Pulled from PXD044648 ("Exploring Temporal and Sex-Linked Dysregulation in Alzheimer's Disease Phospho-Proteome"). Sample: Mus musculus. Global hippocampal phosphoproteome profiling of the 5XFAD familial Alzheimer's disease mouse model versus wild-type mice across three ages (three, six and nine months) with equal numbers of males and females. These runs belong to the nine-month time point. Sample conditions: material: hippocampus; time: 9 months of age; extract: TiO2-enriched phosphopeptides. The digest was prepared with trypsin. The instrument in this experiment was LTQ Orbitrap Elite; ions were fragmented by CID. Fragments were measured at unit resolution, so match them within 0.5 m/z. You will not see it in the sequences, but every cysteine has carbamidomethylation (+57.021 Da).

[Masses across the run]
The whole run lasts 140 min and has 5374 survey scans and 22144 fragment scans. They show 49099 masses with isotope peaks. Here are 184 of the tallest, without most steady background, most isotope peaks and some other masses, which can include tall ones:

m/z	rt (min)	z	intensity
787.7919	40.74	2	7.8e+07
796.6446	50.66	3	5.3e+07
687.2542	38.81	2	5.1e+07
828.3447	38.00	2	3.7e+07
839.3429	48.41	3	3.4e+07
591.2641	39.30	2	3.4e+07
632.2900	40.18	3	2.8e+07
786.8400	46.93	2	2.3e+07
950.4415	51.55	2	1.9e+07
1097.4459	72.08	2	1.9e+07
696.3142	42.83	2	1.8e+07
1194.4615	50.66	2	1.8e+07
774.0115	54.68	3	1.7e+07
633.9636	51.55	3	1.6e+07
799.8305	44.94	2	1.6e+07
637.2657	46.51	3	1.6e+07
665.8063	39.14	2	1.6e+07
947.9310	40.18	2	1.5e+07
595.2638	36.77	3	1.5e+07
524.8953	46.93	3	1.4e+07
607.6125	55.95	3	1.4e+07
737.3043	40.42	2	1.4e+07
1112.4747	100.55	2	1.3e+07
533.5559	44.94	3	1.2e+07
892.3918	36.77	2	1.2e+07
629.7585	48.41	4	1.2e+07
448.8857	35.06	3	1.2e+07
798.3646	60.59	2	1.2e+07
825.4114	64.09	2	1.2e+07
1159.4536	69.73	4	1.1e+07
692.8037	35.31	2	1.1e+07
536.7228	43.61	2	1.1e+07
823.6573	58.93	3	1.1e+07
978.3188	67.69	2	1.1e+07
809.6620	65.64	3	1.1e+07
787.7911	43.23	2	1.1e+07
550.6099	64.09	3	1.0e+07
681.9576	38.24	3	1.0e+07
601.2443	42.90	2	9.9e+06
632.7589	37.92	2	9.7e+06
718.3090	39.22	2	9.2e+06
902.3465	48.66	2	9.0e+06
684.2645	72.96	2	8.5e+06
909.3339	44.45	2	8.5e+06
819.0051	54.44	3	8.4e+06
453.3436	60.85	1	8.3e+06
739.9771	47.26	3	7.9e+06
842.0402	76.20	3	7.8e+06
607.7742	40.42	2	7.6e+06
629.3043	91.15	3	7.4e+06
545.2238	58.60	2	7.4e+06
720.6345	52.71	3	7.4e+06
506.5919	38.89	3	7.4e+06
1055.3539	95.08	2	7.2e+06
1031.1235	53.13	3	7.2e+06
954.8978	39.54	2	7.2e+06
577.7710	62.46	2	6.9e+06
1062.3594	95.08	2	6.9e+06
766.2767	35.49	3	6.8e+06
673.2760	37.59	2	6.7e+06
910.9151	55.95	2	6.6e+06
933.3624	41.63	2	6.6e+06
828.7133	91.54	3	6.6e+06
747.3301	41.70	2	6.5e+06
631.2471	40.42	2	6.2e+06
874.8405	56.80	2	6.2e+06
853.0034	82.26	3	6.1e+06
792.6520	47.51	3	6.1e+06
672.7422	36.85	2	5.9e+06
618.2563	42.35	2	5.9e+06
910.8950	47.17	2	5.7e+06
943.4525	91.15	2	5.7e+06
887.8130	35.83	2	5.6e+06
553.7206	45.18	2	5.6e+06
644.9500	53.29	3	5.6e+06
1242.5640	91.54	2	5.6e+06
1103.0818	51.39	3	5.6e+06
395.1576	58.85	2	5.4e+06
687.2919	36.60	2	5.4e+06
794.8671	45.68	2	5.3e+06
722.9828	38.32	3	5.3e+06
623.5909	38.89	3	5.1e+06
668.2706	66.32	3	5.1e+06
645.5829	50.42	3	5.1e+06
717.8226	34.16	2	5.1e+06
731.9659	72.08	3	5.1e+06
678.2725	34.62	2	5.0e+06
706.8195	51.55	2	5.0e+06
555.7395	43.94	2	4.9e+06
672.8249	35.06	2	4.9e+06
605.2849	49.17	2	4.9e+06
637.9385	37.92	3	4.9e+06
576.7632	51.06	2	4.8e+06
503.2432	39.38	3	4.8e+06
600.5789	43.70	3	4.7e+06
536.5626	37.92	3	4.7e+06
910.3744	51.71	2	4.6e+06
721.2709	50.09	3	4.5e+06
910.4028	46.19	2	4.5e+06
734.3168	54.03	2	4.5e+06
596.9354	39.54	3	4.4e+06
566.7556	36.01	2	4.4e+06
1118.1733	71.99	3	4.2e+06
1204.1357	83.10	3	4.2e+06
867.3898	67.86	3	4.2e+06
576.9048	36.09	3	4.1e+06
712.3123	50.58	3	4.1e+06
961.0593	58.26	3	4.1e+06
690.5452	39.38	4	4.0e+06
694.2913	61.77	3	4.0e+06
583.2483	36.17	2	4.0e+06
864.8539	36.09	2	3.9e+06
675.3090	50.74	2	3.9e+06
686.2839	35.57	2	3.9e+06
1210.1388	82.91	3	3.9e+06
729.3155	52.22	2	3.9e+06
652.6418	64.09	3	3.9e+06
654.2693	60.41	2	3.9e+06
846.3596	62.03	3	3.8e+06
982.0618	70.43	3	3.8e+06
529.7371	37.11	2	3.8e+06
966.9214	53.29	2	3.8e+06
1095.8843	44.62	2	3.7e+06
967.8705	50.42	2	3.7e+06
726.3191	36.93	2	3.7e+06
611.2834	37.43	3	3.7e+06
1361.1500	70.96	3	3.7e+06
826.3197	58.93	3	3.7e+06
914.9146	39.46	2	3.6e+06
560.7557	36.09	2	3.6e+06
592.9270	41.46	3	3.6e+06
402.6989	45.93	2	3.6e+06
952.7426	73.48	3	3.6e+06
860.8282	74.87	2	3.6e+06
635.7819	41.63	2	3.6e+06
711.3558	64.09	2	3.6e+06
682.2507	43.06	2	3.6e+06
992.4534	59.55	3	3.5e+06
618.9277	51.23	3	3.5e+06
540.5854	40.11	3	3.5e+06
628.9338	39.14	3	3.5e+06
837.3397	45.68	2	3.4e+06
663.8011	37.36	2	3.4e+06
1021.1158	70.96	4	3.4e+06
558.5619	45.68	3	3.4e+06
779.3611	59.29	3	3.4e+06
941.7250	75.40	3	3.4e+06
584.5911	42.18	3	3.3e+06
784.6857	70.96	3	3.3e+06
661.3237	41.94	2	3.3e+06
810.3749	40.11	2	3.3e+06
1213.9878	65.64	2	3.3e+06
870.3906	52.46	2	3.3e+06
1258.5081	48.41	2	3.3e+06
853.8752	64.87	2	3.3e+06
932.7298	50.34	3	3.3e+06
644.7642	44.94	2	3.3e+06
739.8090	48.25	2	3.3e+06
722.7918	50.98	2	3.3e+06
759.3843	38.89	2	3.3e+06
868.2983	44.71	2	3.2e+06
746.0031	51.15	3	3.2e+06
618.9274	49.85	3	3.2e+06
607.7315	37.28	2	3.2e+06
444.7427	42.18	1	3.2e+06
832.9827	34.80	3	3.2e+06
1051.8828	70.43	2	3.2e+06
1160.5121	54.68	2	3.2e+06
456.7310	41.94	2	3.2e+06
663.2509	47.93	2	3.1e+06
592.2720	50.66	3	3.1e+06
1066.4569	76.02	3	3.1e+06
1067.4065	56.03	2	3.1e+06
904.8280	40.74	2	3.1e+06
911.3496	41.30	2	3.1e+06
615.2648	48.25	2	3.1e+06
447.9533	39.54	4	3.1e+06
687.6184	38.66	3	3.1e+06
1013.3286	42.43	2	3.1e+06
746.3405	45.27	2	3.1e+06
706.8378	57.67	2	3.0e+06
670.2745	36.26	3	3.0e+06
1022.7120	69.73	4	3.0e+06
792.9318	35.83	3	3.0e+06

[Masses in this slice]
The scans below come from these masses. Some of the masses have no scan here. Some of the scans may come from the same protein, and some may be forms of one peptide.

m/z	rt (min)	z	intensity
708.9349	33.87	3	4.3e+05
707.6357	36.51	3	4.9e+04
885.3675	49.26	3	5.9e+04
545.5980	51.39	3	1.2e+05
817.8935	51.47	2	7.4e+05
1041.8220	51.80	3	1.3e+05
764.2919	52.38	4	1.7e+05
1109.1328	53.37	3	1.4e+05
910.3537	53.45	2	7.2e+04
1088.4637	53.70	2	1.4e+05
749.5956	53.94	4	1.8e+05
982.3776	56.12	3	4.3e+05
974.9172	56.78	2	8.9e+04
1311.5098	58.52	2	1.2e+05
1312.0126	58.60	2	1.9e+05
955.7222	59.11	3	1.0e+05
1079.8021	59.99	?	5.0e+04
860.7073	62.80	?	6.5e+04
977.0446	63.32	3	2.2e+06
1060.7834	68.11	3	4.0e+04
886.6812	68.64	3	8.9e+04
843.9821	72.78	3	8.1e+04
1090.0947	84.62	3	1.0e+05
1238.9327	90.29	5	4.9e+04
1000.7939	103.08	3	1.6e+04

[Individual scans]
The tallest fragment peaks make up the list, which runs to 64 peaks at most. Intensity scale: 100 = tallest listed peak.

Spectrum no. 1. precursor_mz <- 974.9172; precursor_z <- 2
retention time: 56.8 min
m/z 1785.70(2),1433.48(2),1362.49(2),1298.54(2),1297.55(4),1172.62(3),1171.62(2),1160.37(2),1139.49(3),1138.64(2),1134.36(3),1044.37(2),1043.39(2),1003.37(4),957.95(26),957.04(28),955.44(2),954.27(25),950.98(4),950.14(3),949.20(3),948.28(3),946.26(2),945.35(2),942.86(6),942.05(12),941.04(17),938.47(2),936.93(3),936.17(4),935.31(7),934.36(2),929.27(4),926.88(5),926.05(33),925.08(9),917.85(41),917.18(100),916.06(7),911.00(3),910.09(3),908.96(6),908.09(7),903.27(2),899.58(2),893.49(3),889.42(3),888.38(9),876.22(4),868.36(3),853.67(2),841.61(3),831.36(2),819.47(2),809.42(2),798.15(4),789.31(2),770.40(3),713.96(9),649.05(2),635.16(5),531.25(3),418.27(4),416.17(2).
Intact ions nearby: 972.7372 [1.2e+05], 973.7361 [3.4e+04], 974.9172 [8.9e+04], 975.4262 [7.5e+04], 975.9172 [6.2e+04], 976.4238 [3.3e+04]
Peptide call: QNS[Phospho]LEYMDQNDDRLK
Confidence: fairly high
Peak annotations: y3 (416.17), y4 (531.25), y7 (888.38), y8 (1003.37), y9 (1134.36), y10 (1297.55), y11^2+ (713.96), y12^2+ (770.40), y14^2+ (911.00), b5-17 (635.16), b6-17 (798.15), b7-17 (929.27), b8-18 (1043.39), b8-17 (1044.37), b14-17 (1785.70), precursor-98^2+ (926.05), y7 isotope (889.42), y10 isotope (1298.54)

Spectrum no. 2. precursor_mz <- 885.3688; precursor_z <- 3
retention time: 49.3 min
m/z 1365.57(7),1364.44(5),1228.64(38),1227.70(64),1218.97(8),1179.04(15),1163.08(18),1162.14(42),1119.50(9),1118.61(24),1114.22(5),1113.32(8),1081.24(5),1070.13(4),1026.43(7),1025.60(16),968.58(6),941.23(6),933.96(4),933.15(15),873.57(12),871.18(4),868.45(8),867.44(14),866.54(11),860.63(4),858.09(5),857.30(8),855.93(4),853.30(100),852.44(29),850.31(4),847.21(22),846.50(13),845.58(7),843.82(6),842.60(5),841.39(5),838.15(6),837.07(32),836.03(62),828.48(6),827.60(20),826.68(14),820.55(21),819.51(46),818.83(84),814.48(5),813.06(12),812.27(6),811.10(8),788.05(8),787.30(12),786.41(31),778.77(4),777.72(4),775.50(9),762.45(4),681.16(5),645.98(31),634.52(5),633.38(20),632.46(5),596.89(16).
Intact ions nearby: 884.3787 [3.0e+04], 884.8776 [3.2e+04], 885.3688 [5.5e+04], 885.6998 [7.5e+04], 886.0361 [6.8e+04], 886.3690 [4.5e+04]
Peptide call: TVMSGENADEASTAPGHPQDGS[Phospho]YPR
Confidence: low
Runners-up: TVMSGENADEASTAPGHPQDGSY[Phospho]PR (low)
Peak annotations (best match): y14^2+ (775.50), y15^2+ (811.10), y17^2+ (933.15), y18^2+ (968.58), y19^2+ (1025.60), y21^2+ (1118.61), y22^2+ (1162.14), y23^2+ (1227.70), y23^3+ (818.83), y12-98^2+ (632.46), y16-98^2+ (826.68), y16-18^2+ (866.54), y22-98^2+ (1113.32), b12^2+ or y11-98^2+ (596.89), y11^2+ or y18^3+ (645.98)

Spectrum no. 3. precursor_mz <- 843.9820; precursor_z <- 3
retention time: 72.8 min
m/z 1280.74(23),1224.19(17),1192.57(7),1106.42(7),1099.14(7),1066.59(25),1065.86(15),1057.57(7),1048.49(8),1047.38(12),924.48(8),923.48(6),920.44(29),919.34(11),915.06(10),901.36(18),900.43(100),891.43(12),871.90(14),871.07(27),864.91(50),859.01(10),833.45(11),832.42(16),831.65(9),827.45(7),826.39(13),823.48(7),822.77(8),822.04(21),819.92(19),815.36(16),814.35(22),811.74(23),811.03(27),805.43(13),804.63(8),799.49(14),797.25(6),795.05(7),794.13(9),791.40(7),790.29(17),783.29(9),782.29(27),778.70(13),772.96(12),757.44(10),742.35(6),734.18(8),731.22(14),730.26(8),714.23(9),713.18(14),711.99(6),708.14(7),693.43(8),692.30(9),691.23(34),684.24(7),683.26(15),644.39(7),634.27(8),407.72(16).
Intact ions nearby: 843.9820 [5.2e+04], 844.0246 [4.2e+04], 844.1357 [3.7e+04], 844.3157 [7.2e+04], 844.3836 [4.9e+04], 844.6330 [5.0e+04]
Peptide call: RDS[Phospho]LT[Phospho]S[Phospho]PEDELGAEVGDEAGDK
Confidence: medium
Peak annotations: y6 (634.27), y7 (691.23), y8 (790.29), y9 (919.34), y11 (1047.38), b11^2+ (742.35), b15^2+ (920.44), b19^2+ (1106.42), b21^2+ (1192.57), b9-17 (1224.19), b13-98^2+ (757.44), b13-18^2+ (797.25), b14-98^2+ (822.04), b19-98^2+ (1057.57), y7 isotope (692.30), y8 isotope (791.40), y11 isotope (1048.49)

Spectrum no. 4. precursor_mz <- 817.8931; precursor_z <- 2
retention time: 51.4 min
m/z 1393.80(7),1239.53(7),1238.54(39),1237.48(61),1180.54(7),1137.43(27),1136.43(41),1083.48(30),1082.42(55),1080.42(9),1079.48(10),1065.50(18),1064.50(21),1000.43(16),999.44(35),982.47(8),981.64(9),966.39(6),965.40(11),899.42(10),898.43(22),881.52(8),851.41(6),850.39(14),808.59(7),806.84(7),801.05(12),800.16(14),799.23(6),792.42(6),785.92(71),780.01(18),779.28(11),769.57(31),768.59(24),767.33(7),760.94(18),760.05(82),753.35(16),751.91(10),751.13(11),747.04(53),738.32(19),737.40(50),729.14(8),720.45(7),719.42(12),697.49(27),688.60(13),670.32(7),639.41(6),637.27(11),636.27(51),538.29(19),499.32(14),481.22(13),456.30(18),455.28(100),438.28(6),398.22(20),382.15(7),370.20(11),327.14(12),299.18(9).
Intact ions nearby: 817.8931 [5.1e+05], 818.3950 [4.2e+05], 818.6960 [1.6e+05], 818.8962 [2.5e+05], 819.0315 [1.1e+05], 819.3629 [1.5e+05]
Peptide call: AAVGVTGNDITT[Phospho]PPNK
Confidence: high
Peak annotations: y4 (455.28), y5 (636.27), y6 (737.40), y7 (850.39), y8 (965.40), y9 (1079.48), y10 (1136.43), y11 (1237.48), y13 (1393.80), y13^2+ (697.49), y14^2+ (747.04), b4 (299.18), b5 (398.22), b6 (499.32), b8 (670.32), b10 (898.43), b11 (999.44), b12 (1180.54), y4-17 (438.28), y6-98 (639.41), b6-18 (481.22), b9-18 (767.33), b10-17 (881.52), b12-98 (1082.42), a5 (370.20), y5-98 or b7-18 (538.29), y4 isotope (456.30), y5 isotope (637.27), y6 isotope (738.32), y7 isotope (851.41), b10 isotope (899.42), y8 isotope (966.39), b11 isotope (1000.43), b12-98 isotope (1083.48), y10 isotope (1137.43), y11 isotope (1238.54)

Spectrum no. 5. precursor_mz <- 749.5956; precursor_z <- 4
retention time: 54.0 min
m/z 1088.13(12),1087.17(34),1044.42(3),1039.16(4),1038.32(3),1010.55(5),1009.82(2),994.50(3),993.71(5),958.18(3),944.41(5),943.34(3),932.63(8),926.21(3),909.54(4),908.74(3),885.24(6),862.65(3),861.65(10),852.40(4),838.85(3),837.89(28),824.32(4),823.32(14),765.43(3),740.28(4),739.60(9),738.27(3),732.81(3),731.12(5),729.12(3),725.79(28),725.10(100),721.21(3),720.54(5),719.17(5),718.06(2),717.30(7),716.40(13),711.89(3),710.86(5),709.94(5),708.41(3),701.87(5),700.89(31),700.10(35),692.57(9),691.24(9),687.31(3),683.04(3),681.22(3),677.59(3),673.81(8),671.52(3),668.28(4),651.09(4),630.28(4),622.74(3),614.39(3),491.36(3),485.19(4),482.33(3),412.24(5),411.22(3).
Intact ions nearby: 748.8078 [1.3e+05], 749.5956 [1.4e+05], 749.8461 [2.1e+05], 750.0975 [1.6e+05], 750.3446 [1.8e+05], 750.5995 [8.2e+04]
Peptide call: AEAAAAPAVAPGPAQPGHVS[Phospho]PTPATTS[Phospho]PGEK
Confidence: low
Runners-up: AEAAAAPAVAPGPAQPGHVS[Phospho]PT[Phospho]PATTSPGEK (very low); AEAAAAPAVAPGPAQPGHVSPT[Phospho]PATTS[Phospho]PGEK (very low)
Peak annotations (best match): y21^2+ (1087.17), y25^3+ (837.89), b6 (485.19), b10 (823.32), y21-98^3+ or y20^3+ (692.57), y13^2+ or y22-98^3+ (716.40), y26^3+ or y16^2+ (861.65), precursor-98^4+ (725.10), b10 isotope (824.32)

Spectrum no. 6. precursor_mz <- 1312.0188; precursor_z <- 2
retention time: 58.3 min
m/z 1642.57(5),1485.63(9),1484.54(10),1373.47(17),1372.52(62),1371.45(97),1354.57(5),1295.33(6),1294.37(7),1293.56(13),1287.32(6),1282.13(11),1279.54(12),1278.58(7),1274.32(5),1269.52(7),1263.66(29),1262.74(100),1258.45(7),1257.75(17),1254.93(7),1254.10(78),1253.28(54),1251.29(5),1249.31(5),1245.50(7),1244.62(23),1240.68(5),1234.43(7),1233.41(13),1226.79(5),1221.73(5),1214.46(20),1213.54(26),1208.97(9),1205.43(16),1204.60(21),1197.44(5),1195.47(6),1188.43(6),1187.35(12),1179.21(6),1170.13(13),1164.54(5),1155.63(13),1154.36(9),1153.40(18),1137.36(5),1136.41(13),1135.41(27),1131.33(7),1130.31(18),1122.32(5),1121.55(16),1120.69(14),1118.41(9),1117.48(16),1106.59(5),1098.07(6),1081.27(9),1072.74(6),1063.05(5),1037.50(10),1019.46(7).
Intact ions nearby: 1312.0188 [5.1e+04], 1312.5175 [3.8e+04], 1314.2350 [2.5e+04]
Peptide call: TLSQS[Phospho]S[Phospho]ESGTLPSGPPGHTM[Oxidation]EVSC via the M+1 peak
Confidence: very low
Runners-up: TLSQS[Phospho]SES[Phospho]GTLPSGPPGHTM[Oxidation]EVSC via the M+1 peak (very low); TLSQSS[Phospho]ES[Phospho]GTLPSGPPGHTM[Oxidation]EVSC via the M+1 peak (very low); TLS[Phospho]QSS[Phospho]ESGTLPSGPPGHTM[Oxidation]EVSC via the M+1 peak (very low)
Peak annotations (best match): y10 (1130.31), y11 (1187.35), y13 (1371.45), y14 (1484.54), y22^2+ (1204.60), b9 (1037.50), y22-98^2+ (1155.63), b11-98 (1153.40), b11-18 (1233.41), precursor-98^2+ (1262.74), y10 isotope (1131.33), b11-98 isotope (1154.36), y11 isotope (1188.43), y13 isotope (1372.52), y14 isotope (1485.63)

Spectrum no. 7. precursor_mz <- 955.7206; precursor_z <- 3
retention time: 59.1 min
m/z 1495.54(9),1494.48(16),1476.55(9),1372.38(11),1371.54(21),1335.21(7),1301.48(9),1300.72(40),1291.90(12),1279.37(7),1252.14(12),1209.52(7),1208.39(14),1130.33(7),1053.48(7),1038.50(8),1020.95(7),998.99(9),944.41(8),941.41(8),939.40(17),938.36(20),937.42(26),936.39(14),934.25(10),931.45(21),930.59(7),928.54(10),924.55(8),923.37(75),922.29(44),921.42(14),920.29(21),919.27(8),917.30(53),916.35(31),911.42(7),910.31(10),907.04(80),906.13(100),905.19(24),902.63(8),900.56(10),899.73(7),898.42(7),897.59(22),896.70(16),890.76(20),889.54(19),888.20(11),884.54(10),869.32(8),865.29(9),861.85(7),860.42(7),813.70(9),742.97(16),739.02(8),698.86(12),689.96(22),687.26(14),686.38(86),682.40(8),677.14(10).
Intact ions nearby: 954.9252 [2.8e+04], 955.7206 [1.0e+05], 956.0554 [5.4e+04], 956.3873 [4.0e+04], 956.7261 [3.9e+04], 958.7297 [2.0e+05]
Peptide call: SRTLS[Phospho]QS[Phospho]SESGTLPSGPPGHTM[Oxidation]EVSC
Confidence: very low
Runners-up: S[Phospho]RTLS[Phospho]QSSESGTLPSGPPGHTM[Oxidation]EVSC (very low); S[Phospho]RTLSQS[Phospho]SESGTLPSGPPGHTM[Oxidation]EVSC (very low); SRT[Phospho]LS[Phospho]QSSESGTLPSGPPGHTM[Oxidation]EVSC (very low)
Peak annotations (best match): y8 (936.39), y10 (1130.33), y13 (1371.54), y13^2+ (686.38), y14^2+ (742.97), y17^2+ (865.29), b7 (920.29), b13 (1494.48), b17^2+ (917.30), b24^2+ (1300.72), b9-98 (1038.50), b13-18 (1476.55), b13-98^2+ (698.86), b18-98^2+ (916.35), b20-18^2+ (1053.48), b25-18^2+ (1335.21), precursor-98^3+ (923.37), b7 isotope (921.42), y13 isotope (1372.38), b13 isotope (1495.54)

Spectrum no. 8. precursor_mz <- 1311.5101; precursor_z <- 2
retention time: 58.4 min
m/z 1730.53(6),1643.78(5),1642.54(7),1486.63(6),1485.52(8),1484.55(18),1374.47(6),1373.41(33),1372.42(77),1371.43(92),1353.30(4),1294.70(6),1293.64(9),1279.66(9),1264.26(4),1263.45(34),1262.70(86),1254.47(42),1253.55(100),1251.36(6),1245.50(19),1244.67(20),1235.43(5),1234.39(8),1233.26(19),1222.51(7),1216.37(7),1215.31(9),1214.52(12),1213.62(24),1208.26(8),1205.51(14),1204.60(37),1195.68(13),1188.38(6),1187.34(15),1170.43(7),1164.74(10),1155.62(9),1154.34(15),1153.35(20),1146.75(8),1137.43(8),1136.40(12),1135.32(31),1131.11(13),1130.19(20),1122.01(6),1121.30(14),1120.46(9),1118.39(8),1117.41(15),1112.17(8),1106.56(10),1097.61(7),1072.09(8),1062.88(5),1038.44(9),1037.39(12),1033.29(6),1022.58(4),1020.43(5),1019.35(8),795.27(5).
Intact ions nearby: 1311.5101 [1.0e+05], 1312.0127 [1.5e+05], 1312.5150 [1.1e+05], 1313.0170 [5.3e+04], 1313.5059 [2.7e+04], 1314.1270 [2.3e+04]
Peptide call: TLSQS[Phospho]S[Phospho]ESGTLPSGPPGHTM[Oxidation]EVSC
Confidence: very low
Runners-up: TLSQS[Phospho]SES[Phospho]GTLPSGPPGHTM[Oxidation]EVSC (very low); TLSQSS[Phospho]ES[Phospho]GTLPSGPPGHTM[Oxidation]EVSC (very low); TLS[Phospho]QSS[Phospho]ESGTLPSGPPGHTM[Oxidation]EVSC (very low)
Peak annotations (best match): y9 (1033.29), y11 (1187.34), y13 (1371.43), y14 (1484.55), y16 (1642.54), y22^2+ (1204.60), b11 (1251.36), b23^2+ (1222.51), b7-98 (795.27), b10-17 (1121.30), b11-98 (1153.35), b11-18 (1233.26), precursor-98^2+ (1262.70), b11-98 isotope (1154.34), y11 isotope (1188.38), y13 isotope (1372.42), y14 isotope (1485.52)

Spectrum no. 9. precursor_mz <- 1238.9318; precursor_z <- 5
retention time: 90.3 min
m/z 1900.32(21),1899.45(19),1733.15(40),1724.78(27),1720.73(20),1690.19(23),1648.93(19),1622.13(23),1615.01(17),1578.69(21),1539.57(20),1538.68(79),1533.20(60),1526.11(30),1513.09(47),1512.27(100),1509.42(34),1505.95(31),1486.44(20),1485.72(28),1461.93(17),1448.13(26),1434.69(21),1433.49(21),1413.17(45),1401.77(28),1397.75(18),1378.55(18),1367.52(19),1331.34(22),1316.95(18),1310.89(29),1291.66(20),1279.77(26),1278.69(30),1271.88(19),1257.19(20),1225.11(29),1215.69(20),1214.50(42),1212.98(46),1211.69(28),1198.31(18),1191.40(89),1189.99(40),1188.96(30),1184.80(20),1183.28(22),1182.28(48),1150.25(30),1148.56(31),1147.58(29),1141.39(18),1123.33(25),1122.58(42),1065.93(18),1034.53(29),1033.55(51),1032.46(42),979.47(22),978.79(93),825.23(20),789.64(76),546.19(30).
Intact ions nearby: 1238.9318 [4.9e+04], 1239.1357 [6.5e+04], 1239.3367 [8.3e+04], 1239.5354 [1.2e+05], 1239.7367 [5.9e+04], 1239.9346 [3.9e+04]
Peptide call: unassigned

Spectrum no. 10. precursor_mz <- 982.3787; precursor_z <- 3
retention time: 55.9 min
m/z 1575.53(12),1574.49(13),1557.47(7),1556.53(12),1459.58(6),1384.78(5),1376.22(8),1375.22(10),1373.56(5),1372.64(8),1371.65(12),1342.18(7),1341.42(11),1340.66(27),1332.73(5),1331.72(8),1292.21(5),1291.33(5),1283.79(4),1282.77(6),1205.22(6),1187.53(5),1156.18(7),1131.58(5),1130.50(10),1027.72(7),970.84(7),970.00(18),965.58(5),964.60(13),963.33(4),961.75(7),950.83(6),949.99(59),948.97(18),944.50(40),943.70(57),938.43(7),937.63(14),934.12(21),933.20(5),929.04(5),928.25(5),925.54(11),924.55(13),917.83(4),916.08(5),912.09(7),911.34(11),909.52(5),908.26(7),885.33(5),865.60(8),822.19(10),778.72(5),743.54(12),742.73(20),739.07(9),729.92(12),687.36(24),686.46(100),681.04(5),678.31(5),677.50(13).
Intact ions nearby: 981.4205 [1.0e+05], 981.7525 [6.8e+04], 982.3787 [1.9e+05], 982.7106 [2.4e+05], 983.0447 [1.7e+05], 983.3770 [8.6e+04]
Peptide call: unidentified

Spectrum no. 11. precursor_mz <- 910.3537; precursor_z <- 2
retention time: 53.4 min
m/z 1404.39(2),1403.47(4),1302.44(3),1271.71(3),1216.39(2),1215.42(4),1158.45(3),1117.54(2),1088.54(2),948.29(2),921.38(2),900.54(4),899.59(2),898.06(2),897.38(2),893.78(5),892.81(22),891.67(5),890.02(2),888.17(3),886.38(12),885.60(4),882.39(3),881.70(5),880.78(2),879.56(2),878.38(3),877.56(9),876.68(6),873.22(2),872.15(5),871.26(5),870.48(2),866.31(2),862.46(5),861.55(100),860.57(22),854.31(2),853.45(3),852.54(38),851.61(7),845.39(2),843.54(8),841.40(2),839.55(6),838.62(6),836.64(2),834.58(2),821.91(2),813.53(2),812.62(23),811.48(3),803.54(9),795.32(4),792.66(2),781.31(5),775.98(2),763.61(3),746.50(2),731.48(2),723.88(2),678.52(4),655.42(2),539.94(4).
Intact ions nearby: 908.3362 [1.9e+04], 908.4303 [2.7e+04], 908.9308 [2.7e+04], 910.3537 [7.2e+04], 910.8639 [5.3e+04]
Peptide call: S[Phospho]RTAS[Phospho]LTSAAS[Phospho]IDGSR
Confidence: very low
Runners-up: S[Phospho]RT[Phospho]ASLTSAAS[Phospho]IDGSR (very low); SRT[Phospho]AS[Phospho]LTSAAS[Phospho]IDGSR (very low); S[Phospho]RTAS[Phospho]LTSAASIDGS[Phospho]R (very low)
Peak annotations (best match): b7 (877.56), y9-98 (845.39), b8-98 (866.31), b10-18 (1088.54), b13-98 (1403.47), precursor-98^2+ (861.55), b7 isotope (878.38), b13-98 isotope (1404.39)

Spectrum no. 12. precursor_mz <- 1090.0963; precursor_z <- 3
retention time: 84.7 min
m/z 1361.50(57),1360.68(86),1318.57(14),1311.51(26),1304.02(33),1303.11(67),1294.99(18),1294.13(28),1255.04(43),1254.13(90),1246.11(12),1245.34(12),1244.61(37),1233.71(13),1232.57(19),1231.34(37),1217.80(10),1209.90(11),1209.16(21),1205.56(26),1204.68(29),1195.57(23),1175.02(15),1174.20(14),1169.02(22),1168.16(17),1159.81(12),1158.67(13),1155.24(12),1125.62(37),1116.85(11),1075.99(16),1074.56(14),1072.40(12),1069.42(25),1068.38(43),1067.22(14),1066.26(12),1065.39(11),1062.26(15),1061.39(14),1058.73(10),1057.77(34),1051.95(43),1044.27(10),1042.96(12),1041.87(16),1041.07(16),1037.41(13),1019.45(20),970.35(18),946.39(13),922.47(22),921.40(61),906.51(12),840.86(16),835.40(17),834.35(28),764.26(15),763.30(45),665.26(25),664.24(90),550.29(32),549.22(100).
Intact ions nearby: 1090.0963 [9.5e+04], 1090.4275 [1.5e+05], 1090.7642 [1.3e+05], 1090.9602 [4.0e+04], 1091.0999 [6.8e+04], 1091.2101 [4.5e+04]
Peptide call: SAVHYDEDSGS[Phospho]EEET[Phospho]LQYFSAVDPNYR
Confidence: very low
Runners-up: S[Phospho]AVHYDEDSGS[Phospho]EEETLQYFSAVDPNYR (very low); S[Phospho]AVHYDEDSGSEEET[Phospho]LQYFSAVDPNYR (very low); S[Phospho]AVHYDEDS[Phospho]GSEEETLQYFSAVDPNYR (very low)
Peak annotations (best match): y4 (549.22), y5 (664.24), y6 (763.30), y7 (834.35), y8 (921.40), y9 (1068.38), y10 (1231.34), b10 (1061.39), b17^2+ (1019.45), b20^2+ (1217.80), b22^2+ (1303.11), b23^2+ (1360.68), b16-98^2+ (906.51), b16-18^2+ (946.39), b17-98^2+ (970.35), b18-98^2+ (1051.95), b19-98^2+ (1125.62), b20-98^2+ (1169.02), b21-98^2+ (1204.68), b21-18^2+ (1244.61), b22-98^2+ (1254.13), b23-98^2+ (1311.51), precursor-98^3+ (1057.77), y4 isotope (550.29), y5 isotope (665.26), y6 isotope (764.26), y7 isotope (835.40), y8 isotope (922.47), y9 isotope (1069.42)

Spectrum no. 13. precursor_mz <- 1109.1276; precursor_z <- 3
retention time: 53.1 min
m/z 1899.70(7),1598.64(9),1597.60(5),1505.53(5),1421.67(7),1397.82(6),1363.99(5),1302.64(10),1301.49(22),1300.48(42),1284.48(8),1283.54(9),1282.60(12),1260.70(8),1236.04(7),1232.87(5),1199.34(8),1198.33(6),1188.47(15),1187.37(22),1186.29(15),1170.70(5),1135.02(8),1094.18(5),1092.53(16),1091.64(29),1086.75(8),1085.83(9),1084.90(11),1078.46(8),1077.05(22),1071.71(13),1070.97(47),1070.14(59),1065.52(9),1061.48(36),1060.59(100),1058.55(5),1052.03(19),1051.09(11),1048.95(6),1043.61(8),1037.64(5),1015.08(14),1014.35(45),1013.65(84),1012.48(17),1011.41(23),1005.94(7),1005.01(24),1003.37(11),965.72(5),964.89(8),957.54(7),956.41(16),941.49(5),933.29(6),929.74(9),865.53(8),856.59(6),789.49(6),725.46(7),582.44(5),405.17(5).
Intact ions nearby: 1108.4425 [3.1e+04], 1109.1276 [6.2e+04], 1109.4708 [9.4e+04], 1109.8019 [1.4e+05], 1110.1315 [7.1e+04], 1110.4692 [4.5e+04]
Peptide call: QADVADQQTTELPAENGETENQS[Phospho]PASEEEK
Confidence: fairly high
Peak annotations: y3 (405.17), y7 (789.49), y8 (956.41), y10 (1198.33), y16^2+ (929.74), y18^2+ (1013.65), y19^2+ (1070.14), b10 (1058.55), b11 (1187.37), b12 (1300.48), b13 (1397.82), b12-18 (1282.60), b11 isotope (1188.47), b12-18 isotope (1283.54), b12 isotope (1301.49)

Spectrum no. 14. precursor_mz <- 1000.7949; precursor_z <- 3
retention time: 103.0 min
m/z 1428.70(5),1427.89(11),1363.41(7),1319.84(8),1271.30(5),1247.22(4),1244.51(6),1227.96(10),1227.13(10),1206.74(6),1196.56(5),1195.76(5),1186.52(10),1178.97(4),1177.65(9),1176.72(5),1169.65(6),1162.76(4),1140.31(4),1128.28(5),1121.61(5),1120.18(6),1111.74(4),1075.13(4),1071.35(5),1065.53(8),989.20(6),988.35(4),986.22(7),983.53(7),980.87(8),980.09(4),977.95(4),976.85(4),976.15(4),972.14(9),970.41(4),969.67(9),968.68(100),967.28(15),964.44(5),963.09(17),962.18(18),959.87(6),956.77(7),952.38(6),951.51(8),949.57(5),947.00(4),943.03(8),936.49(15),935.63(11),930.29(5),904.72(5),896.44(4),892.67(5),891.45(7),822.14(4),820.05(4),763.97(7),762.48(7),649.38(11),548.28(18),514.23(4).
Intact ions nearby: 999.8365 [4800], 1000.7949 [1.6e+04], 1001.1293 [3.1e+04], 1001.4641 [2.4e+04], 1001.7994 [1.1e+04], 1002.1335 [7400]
Peptide call: DSELS[Phospho]PPTSAPSLVSFDDLAELTGQDTK
Confidence: low
Runners-up: DSELSPPTS[Phospho]APSLVSFDDLAELTGQDTK (very low); DSELSPPT[Phospho]SAPSLVSFDDLAELTGQDTK (very low); DS[Phospho]ELSPPTSAPSLVSFDDLAELTGQDTK (very low)
Peak annotations (best match): y5 (548.28), y6 (649.38), y7 (762.48), y8 (891.45), y15^2+ (820.05), b10 (1065.53), b21^2+ (1120.18), b22^2+ (1176.72), b23^2+ (1227.13), b25^2+ (1319.84), b27^2+ (1427.89), b5-98 (514.23), b9-98 (896.44), b24-98^2+ (1206.74)

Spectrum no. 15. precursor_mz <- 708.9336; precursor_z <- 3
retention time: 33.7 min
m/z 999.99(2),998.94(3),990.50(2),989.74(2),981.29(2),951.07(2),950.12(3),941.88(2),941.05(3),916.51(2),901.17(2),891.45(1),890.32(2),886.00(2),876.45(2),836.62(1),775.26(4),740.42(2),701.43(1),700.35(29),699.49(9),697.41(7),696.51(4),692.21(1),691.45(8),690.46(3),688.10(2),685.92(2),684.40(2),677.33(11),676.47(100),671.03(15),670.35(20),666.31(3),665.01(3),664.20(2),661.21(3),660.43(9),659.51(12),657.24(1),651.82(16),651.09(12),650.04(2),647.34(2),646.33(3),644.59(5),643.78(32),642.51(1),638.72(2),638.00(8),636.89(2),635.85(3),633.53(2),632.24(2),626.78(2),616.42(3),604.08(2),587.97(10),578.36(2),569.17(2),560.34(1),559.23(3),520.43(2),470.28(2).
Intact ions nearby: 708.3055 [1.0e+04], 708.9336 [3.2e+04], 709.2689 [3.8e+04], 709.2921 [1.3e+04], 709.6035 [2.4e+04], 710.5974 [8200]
Peptide call: KPESSKDS[Phospho]S[Phospho]EDESGPEEK
Confidence: low
Runners-up: KPES[Phospho]SKDSS[Phospho]EDESGPEEK (very low); KPESS[Phospho]KDSS[Phospho]EDESGPEEK (very low); KPES[Phospho]SKDS[Phospho]SEDESGPEEK (very low)
Peak annotations (best match): y5 (559.23), y6 (646.33), y15^2+ (886.00), y17^2+ (998.94), b12^2+ (740.42), b12-98^2+ (691.45), b17-98^2+ (941.05), precursor-98^3+ (676.47), y5 isotope (560.34)

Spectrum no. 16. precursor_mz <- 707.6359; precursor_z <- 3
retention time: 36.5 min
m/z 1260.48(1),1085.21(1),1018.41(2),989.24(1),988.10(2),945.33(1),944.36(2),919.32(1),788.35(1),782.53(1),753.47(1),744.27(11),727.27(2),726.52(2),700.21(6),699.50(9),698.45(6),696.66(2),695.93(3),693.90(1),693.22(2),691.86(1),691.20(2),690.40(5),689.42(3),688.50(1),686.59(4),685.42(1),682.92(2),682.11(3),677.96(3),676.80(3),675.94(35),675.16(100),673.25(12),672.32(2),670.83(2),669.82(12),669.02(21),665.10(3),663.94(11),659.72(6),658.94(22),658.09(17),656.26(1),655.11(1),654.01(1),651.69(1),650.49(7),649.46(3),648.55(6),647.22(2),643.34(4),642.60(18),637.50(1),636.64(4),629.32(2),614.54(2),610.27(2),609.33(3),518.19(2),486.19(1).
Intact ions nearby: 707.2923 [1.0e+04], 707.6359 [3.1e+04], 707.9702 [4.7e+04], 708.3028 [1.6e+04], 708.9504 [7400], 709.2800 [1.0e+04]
Peptide call: VRPNSDLS[Phospho]NSTGQS[Phospho]PHHK
Confidence: low
Runners-up: VRPNSDLSNS[Phospho]TGQS[Phospho]PHHK (very low); VRPNS[Phospho]DLSNSTGQS[Phospho]PHHK (very low)
Peak annotations (best match): y4 (518.19), b17^2+ (988.10), b17^3+ (658.94), precursor-98^3+ (675.16)

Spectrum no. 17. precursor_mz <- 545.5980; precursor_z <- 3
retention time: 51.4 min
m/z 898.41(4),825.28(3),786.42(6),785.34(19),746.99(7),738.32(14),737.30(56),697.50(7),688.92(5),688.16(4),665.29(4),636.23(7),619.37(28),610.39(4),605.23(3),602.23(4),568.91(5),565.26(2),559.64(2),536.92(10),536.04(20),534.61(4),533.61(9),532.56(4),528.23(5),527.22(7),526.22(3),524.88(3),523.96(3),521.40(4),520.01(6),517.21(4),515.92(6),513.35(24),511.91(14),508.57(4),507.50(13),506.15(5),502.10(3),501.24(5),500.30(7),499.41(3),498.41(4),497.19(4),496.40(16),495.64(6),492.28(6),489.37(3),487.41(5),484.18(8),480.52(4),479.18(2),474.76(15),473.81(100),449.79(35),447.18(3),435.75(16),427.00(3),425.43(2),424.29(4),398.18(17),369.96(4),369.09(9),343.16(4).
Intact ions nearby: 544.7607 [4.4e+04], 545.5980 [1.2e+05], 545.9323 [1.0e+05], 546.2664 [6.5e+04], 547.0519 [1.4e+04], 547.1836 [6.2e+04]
Same neutral mass as scan 4, at another charge and at about the same time. Recurring here: scan 4's b5, b10, y5 and y6.
Peptide call: AAVGVTGNDITT[Phospho]PPNK
Confidence: fairly high
Peak annotations: y5 (636.23), y6 (737.30), y6^2+ (369.09), y11^2+ (619.37), b5 (398.18), b9 (785.34), b10 (898.41), b10^2+ (449.79), precursor-98^3+ (513.35), y6 isotope (738.32), b9 isotope (786.42)

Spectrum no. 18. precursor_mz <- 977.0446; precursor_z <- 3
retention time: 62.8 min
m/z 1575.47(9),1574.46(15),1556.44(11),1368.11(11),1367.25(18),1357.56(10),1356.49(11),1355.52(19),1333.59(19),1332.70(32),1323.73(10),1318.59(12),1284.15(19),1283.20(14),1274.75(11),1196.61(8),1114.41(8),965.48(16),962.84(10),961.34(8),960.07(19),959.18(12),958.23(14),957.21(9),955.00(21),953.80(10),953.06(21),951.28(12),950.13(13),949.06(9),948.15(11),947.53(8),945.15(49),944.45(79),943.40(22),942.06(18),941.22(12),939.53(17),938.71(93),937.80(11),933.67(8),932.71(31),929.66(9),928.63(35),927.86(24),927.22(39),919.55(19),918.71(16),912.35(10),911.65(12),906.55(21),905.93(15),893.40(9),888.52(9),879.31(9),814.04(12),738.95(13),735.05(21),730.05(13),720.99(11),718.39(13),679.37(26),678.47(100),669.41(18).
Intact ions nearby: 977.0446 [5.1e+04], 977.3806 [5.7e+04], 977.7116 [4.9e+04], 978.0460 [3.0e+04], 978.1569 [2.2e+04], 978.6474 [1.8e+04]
Peptide call: unidentified

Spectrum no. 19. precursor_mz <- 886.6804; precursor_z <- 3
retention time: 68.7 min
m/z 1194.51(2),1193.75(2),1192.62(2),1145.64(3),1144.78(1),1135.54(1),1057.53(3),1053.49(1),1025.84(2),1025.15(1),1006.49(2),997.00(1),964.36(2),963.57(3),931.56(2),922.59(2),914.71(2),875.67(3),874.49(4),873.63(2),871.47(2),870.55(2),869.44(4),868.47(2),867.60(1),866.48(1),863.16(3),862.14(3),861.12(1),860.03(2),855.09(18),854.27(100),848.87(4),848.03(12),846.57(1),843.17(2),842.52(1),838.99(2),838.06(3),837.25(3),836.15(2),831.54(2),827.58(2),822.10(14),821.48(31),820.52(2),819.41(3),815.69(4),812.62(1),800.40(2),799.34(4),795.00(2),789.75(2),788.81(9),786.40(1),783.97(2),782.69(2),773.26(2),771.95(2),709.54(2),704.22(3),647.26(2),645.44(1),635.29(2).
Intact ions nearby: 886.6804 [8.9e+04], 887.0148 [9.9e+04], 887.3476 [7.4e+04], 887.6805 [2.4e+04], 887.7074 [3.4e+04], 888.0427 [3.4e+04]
Peptide call: RDS[Phospho]LT[Phospho]S[Phospho]PEDELGAEVGDEAGDKK
Confidence: low
Peak annotations: y6 (647.26), y8 (819.41), y14^2+ (709.54), y18^2+ (963.57), b5-98 (635.29), b14-98^2+ (821.48), b19-98^2+ (1057.53), precursor-98^3+ (854.27)

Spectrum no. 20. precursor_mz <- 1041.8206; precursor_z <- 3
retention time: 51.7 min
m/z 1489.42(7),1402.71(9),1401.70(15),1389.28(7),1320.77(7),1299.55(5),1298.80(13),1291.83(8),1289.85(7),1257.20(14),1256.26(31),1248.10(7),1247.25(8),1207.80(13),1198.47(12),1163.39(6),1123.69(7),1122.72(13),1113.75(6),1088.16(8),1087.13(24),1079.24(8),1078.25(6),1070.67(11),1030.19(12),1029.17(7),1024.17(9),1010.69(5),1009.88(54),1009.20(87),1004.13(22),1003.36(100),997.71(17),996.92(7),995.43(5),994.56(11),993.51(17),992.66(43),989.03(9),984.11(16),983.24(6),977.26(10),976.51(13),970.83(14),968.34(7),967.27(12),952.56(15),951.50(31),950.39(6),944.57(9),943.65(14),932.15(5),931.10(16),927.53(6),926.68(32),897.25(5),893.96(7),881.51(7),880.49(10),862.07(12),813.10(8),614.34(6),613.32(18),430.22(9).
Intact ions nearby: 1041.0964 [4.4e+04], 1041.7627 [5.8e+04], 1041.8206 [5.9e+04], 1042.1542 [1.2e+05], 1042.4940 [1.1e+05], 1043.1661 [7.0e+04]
Peptide call: KAEAAAAPAVAPGPAQPGHVS[Phospho]PTPATTS[Phospho]PGEK
Confidence: medium
Runners-up: KAEAAAAPAVAPGPAQPGHVS[Phospho]PTPATT[Phospho]SPGEK (very low); KAEAAAAPAVAPGPAQPGHVS[Phospho]PTPAT[Phospho]TSPGEK (very low)
Peak annotations (best match): y4 (430.22), y9 (967.27), y16^2+ (862.07), y21^2+ (1087.13), y22^2+ (1122.72), y24^2+ (1207.80), y25^2+ (1256.26), y26^2+ (1291.83), b7 (613.32), b10 (880.49), b11 (951.50), b16 (1401.70), y24-18^2+ (1198.47), y25-18^2+ (1247.25), y29-18^2+ (1389.28), y29-18^3+ (926.68), b28-98^2+ (1298.80), b21-98^2+ or b29^3+ (931.10), precursor-98^3+ (1009.20), b7 isotope (614.34), b10 isotope (881.51), b11 isotope (952.56), y9 isotope (968.34), b16 isotope (1402.71)

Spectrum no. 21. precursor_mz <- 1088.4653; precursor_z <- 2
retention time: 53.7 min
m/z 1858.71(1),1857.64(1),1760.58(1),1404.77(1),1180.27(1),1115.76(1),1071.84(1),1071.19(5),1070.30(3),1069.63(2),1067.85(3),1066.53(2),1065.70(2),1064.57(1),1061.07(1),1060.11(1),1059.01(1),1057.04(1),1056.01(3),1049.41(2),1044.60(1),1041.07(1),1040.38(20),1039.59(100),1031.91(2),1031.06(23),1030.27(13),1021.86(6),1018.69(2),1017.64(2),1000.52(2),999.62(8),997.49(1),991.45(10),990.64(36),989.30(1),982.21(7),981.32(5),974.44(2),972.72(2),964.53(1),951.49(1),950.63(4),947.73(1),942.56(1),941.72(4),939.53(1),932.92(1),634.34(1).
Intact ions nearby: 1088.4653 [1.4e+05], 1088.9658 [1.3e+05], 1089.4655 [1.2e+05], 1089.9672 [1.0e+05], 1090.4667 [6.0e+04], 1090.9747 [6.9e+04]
Peptide call: no reliable match

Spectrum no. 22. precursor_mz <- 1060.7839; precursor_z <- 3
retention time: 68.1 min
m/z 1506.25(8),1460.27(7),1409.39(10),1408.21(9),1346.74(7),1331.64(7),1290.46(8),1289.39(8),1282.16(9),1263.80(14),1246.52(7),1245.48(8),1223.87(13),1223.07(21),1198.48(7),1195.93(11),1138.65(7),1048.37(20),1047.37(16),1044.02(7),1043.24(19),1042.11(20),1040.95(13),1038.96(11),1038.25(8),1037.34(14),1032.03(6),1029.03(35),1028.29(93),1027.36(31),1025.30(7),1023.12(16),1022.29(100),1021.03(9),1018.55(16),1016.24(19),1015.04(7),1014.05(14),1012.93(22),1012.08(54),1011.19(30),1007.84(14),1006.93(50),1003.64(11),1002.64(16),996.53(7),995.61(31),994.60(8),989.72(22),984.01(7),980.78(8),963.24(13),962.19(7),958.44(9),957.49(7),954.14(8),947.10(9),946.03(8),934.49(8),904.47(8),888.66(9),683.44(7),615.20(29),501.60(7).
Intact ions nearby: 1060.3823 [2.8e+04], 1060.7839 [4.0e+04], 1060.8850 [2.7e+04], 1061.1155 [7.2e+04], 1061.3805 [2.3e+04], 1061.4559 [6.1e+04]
Peptide call: SS[Phospho]ASELRRDSLTS[Phospho]PEDELGAEVGDEAGDK
Confidence: very low
Runners-up: S[Phospho]SASELRRDSLTS[Phospho]PEDELGAEVGDEAGDK (very low); SSAS[Phospho]ELRRDSLTS[Phospho]PEDELGAEVGDEAGDK (very low); SSASELRRDS[Phospho]LTS[Phospho]PEDELGAEVGDEAGDK (very low)
Peak annotations (best match): y11 (1047.37), y13 (1289.39), y23^2+ (1263.80), y28^3+ (1032.03), b17^2+ (1011.19), b21^2+ (1195.93), b22^2+ (1245.48), b24^2+ (1331.64), b27^2+ (1460.27), b28^3+ (1012.08), y19-98^2+ (957.49), y20-18^2+ (1040.95), b17-98^2+ (962.19), b18-98^2+ (1018.55), precursor-98^3+ (1028.29), y13 isotope (1290.46)

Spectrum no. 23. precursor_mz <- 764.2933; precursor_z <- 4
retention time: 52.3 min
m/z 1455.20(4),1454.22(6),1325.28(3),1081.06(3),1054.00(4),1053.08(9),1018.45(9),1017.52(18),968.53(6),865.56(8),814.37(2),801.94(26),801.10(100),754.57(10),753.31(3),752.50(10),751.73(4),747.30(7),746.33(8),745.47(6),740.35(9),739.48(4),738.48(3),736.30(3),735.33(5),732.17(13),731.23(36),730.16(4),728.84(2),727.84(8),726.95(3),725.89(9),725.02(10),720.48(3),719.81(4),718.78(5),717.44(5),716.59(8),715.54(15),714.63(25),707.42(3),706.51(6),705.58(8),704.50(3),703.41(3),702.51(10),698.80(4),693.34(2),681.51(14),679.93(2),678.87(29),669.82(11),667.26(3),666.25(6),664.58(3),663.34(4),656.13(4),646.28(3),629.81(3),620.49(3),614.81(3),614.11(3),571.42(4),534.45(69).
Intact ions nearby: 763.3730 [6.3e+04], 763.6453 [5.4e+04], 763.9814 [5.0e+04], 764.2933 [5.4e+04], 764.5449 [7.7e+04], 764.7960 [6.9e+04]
Peptide call: T[Phospho]QS[Phospho]DDSGDDDEEPAAPADNSELHHTLK
Confidence: very low
Runners-up: TQS[Phospho]DDS[Phospho]GDDDEEPAAPADNSELHHTLK (very low); T[Phospho]QSDDS[Phospho]GDDDEEPAAPADNSELHHTLK (very low)
Peak annotations (best match): y12^2+ (681.51), y14^2+ (752.50), y15^2+ (801.10), y15^3+ (534.45), y16^2+ (865.56), y21^3+ (754.57), b11 (1325.28), b12 (1454.22), b12-98^2+ (678.87), b12 isotope (1455.20)

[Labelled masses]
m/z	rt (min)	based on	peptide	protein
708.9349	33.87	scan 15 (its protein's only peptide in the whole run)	KPESSKDS[Phospho]S[Phospho]EDESGPEEK (site uncertain)	Macrod2 (rests on one peptide)
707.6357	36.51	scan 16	VRPNSDLS[Phospho]NSTGQS[Phospho]PHHK (site uncertain)	Mark3
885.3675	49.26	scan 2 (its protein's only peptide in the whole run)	TVMSGENADEASTAPGHPQDGS[Phospho]YPR (site uncertain)	Kcna1 (rests on one peptide)
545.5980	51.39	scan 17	AAVGVTGNDITT[Phospho]PPNK	Map4
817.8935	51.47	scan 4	AAVGVTGNDITT[Phospho]PPNK	Map4
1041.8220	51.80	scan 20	KAEAAAAPAVAPGPAQPGHVS[Phospho]PTPATTS[Phospho]PGEK (site uncertain)	Numbl
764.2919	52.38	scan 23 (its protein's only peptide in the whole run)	T[Phospho]QS[Phospho]DDSGDDDEEPAAPADNSELHHTLK (site uncertain)	Osbp2 (rests on one peptide)
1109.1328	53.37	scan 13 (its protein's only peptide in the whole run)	QADVADQQTTELPAENGETENQS[Phospho]PASEEEK	Hmgn1 (rests on one peptide)
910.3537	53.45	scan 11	S[Phospho]RTAS[Phospho]LTSAAS[Phospho]IDGSR (only a guess)	Ndrg2, if the peptide is right
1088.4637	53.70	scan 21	no label	-
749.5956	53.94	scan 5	AEAAAAPAVAPGPAQPGHVS[Phospho]PTPATTS[Phospho]PGEK (only a guess)	Numbl, if the peptide is right
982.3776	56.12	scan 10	no label	-
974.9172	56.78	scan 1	QNS[Phospho]LEYMDQNDDRLK	Hepacam
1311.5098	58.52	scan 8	TLSQS[Phospho]S[Phospho]ESGTLPSGPPGHTM[Oxidation]EVSC (only a guess)	Ndrg2, if the peptide is right
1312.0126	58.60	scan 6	TLSQS[Phospho]S[Phospho]ESGTLPSGPPGHTM[Oxidation]EVSC via the M+1 peak (only a guess)	Ndrg2, if the peptide is right
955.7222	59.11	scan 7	SRTLS[Phospho]QS[Phospho]SESGTLPSGPPGHTM[Oxidation]EVSC (only a guess)	Ndrg2, if the peptide is right
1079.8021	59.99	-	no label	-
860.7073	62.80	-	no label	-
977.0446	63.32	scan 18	no label	-
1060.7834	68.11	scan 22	SS[Phospho]ASELRRDSLTS[Phospho]PEDELGAEVGDEAGDK (only a guess)	Fam171a2, if the peptide is right
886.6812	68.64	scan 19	RDS[Phospho]LT[Phospho]S[Phospho]PEDELGAEVGDEAGDKK (only a guess)	Fam171a2, if the peptide is right
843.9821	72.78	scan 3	RDS[Phospho]LT[Phospho]S[Phospho]PEDELGAEVGDEAGDK (uncertain)	Fam171a2, if the peptide is right
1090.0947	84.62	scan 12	SAVHYDEDSGS[Phospho]EEET[Phospho]LQYFSAVDPNYR (only a guess)	Atg2b, if the peptide is right
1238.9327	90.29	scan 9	no label	-
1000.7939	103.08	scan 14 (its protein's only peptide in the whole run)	DSELS[Phospho]PPTSAPSLVSFDDLAELTGQDTK (site uncertain)	Tnip1 (rests on one peptide)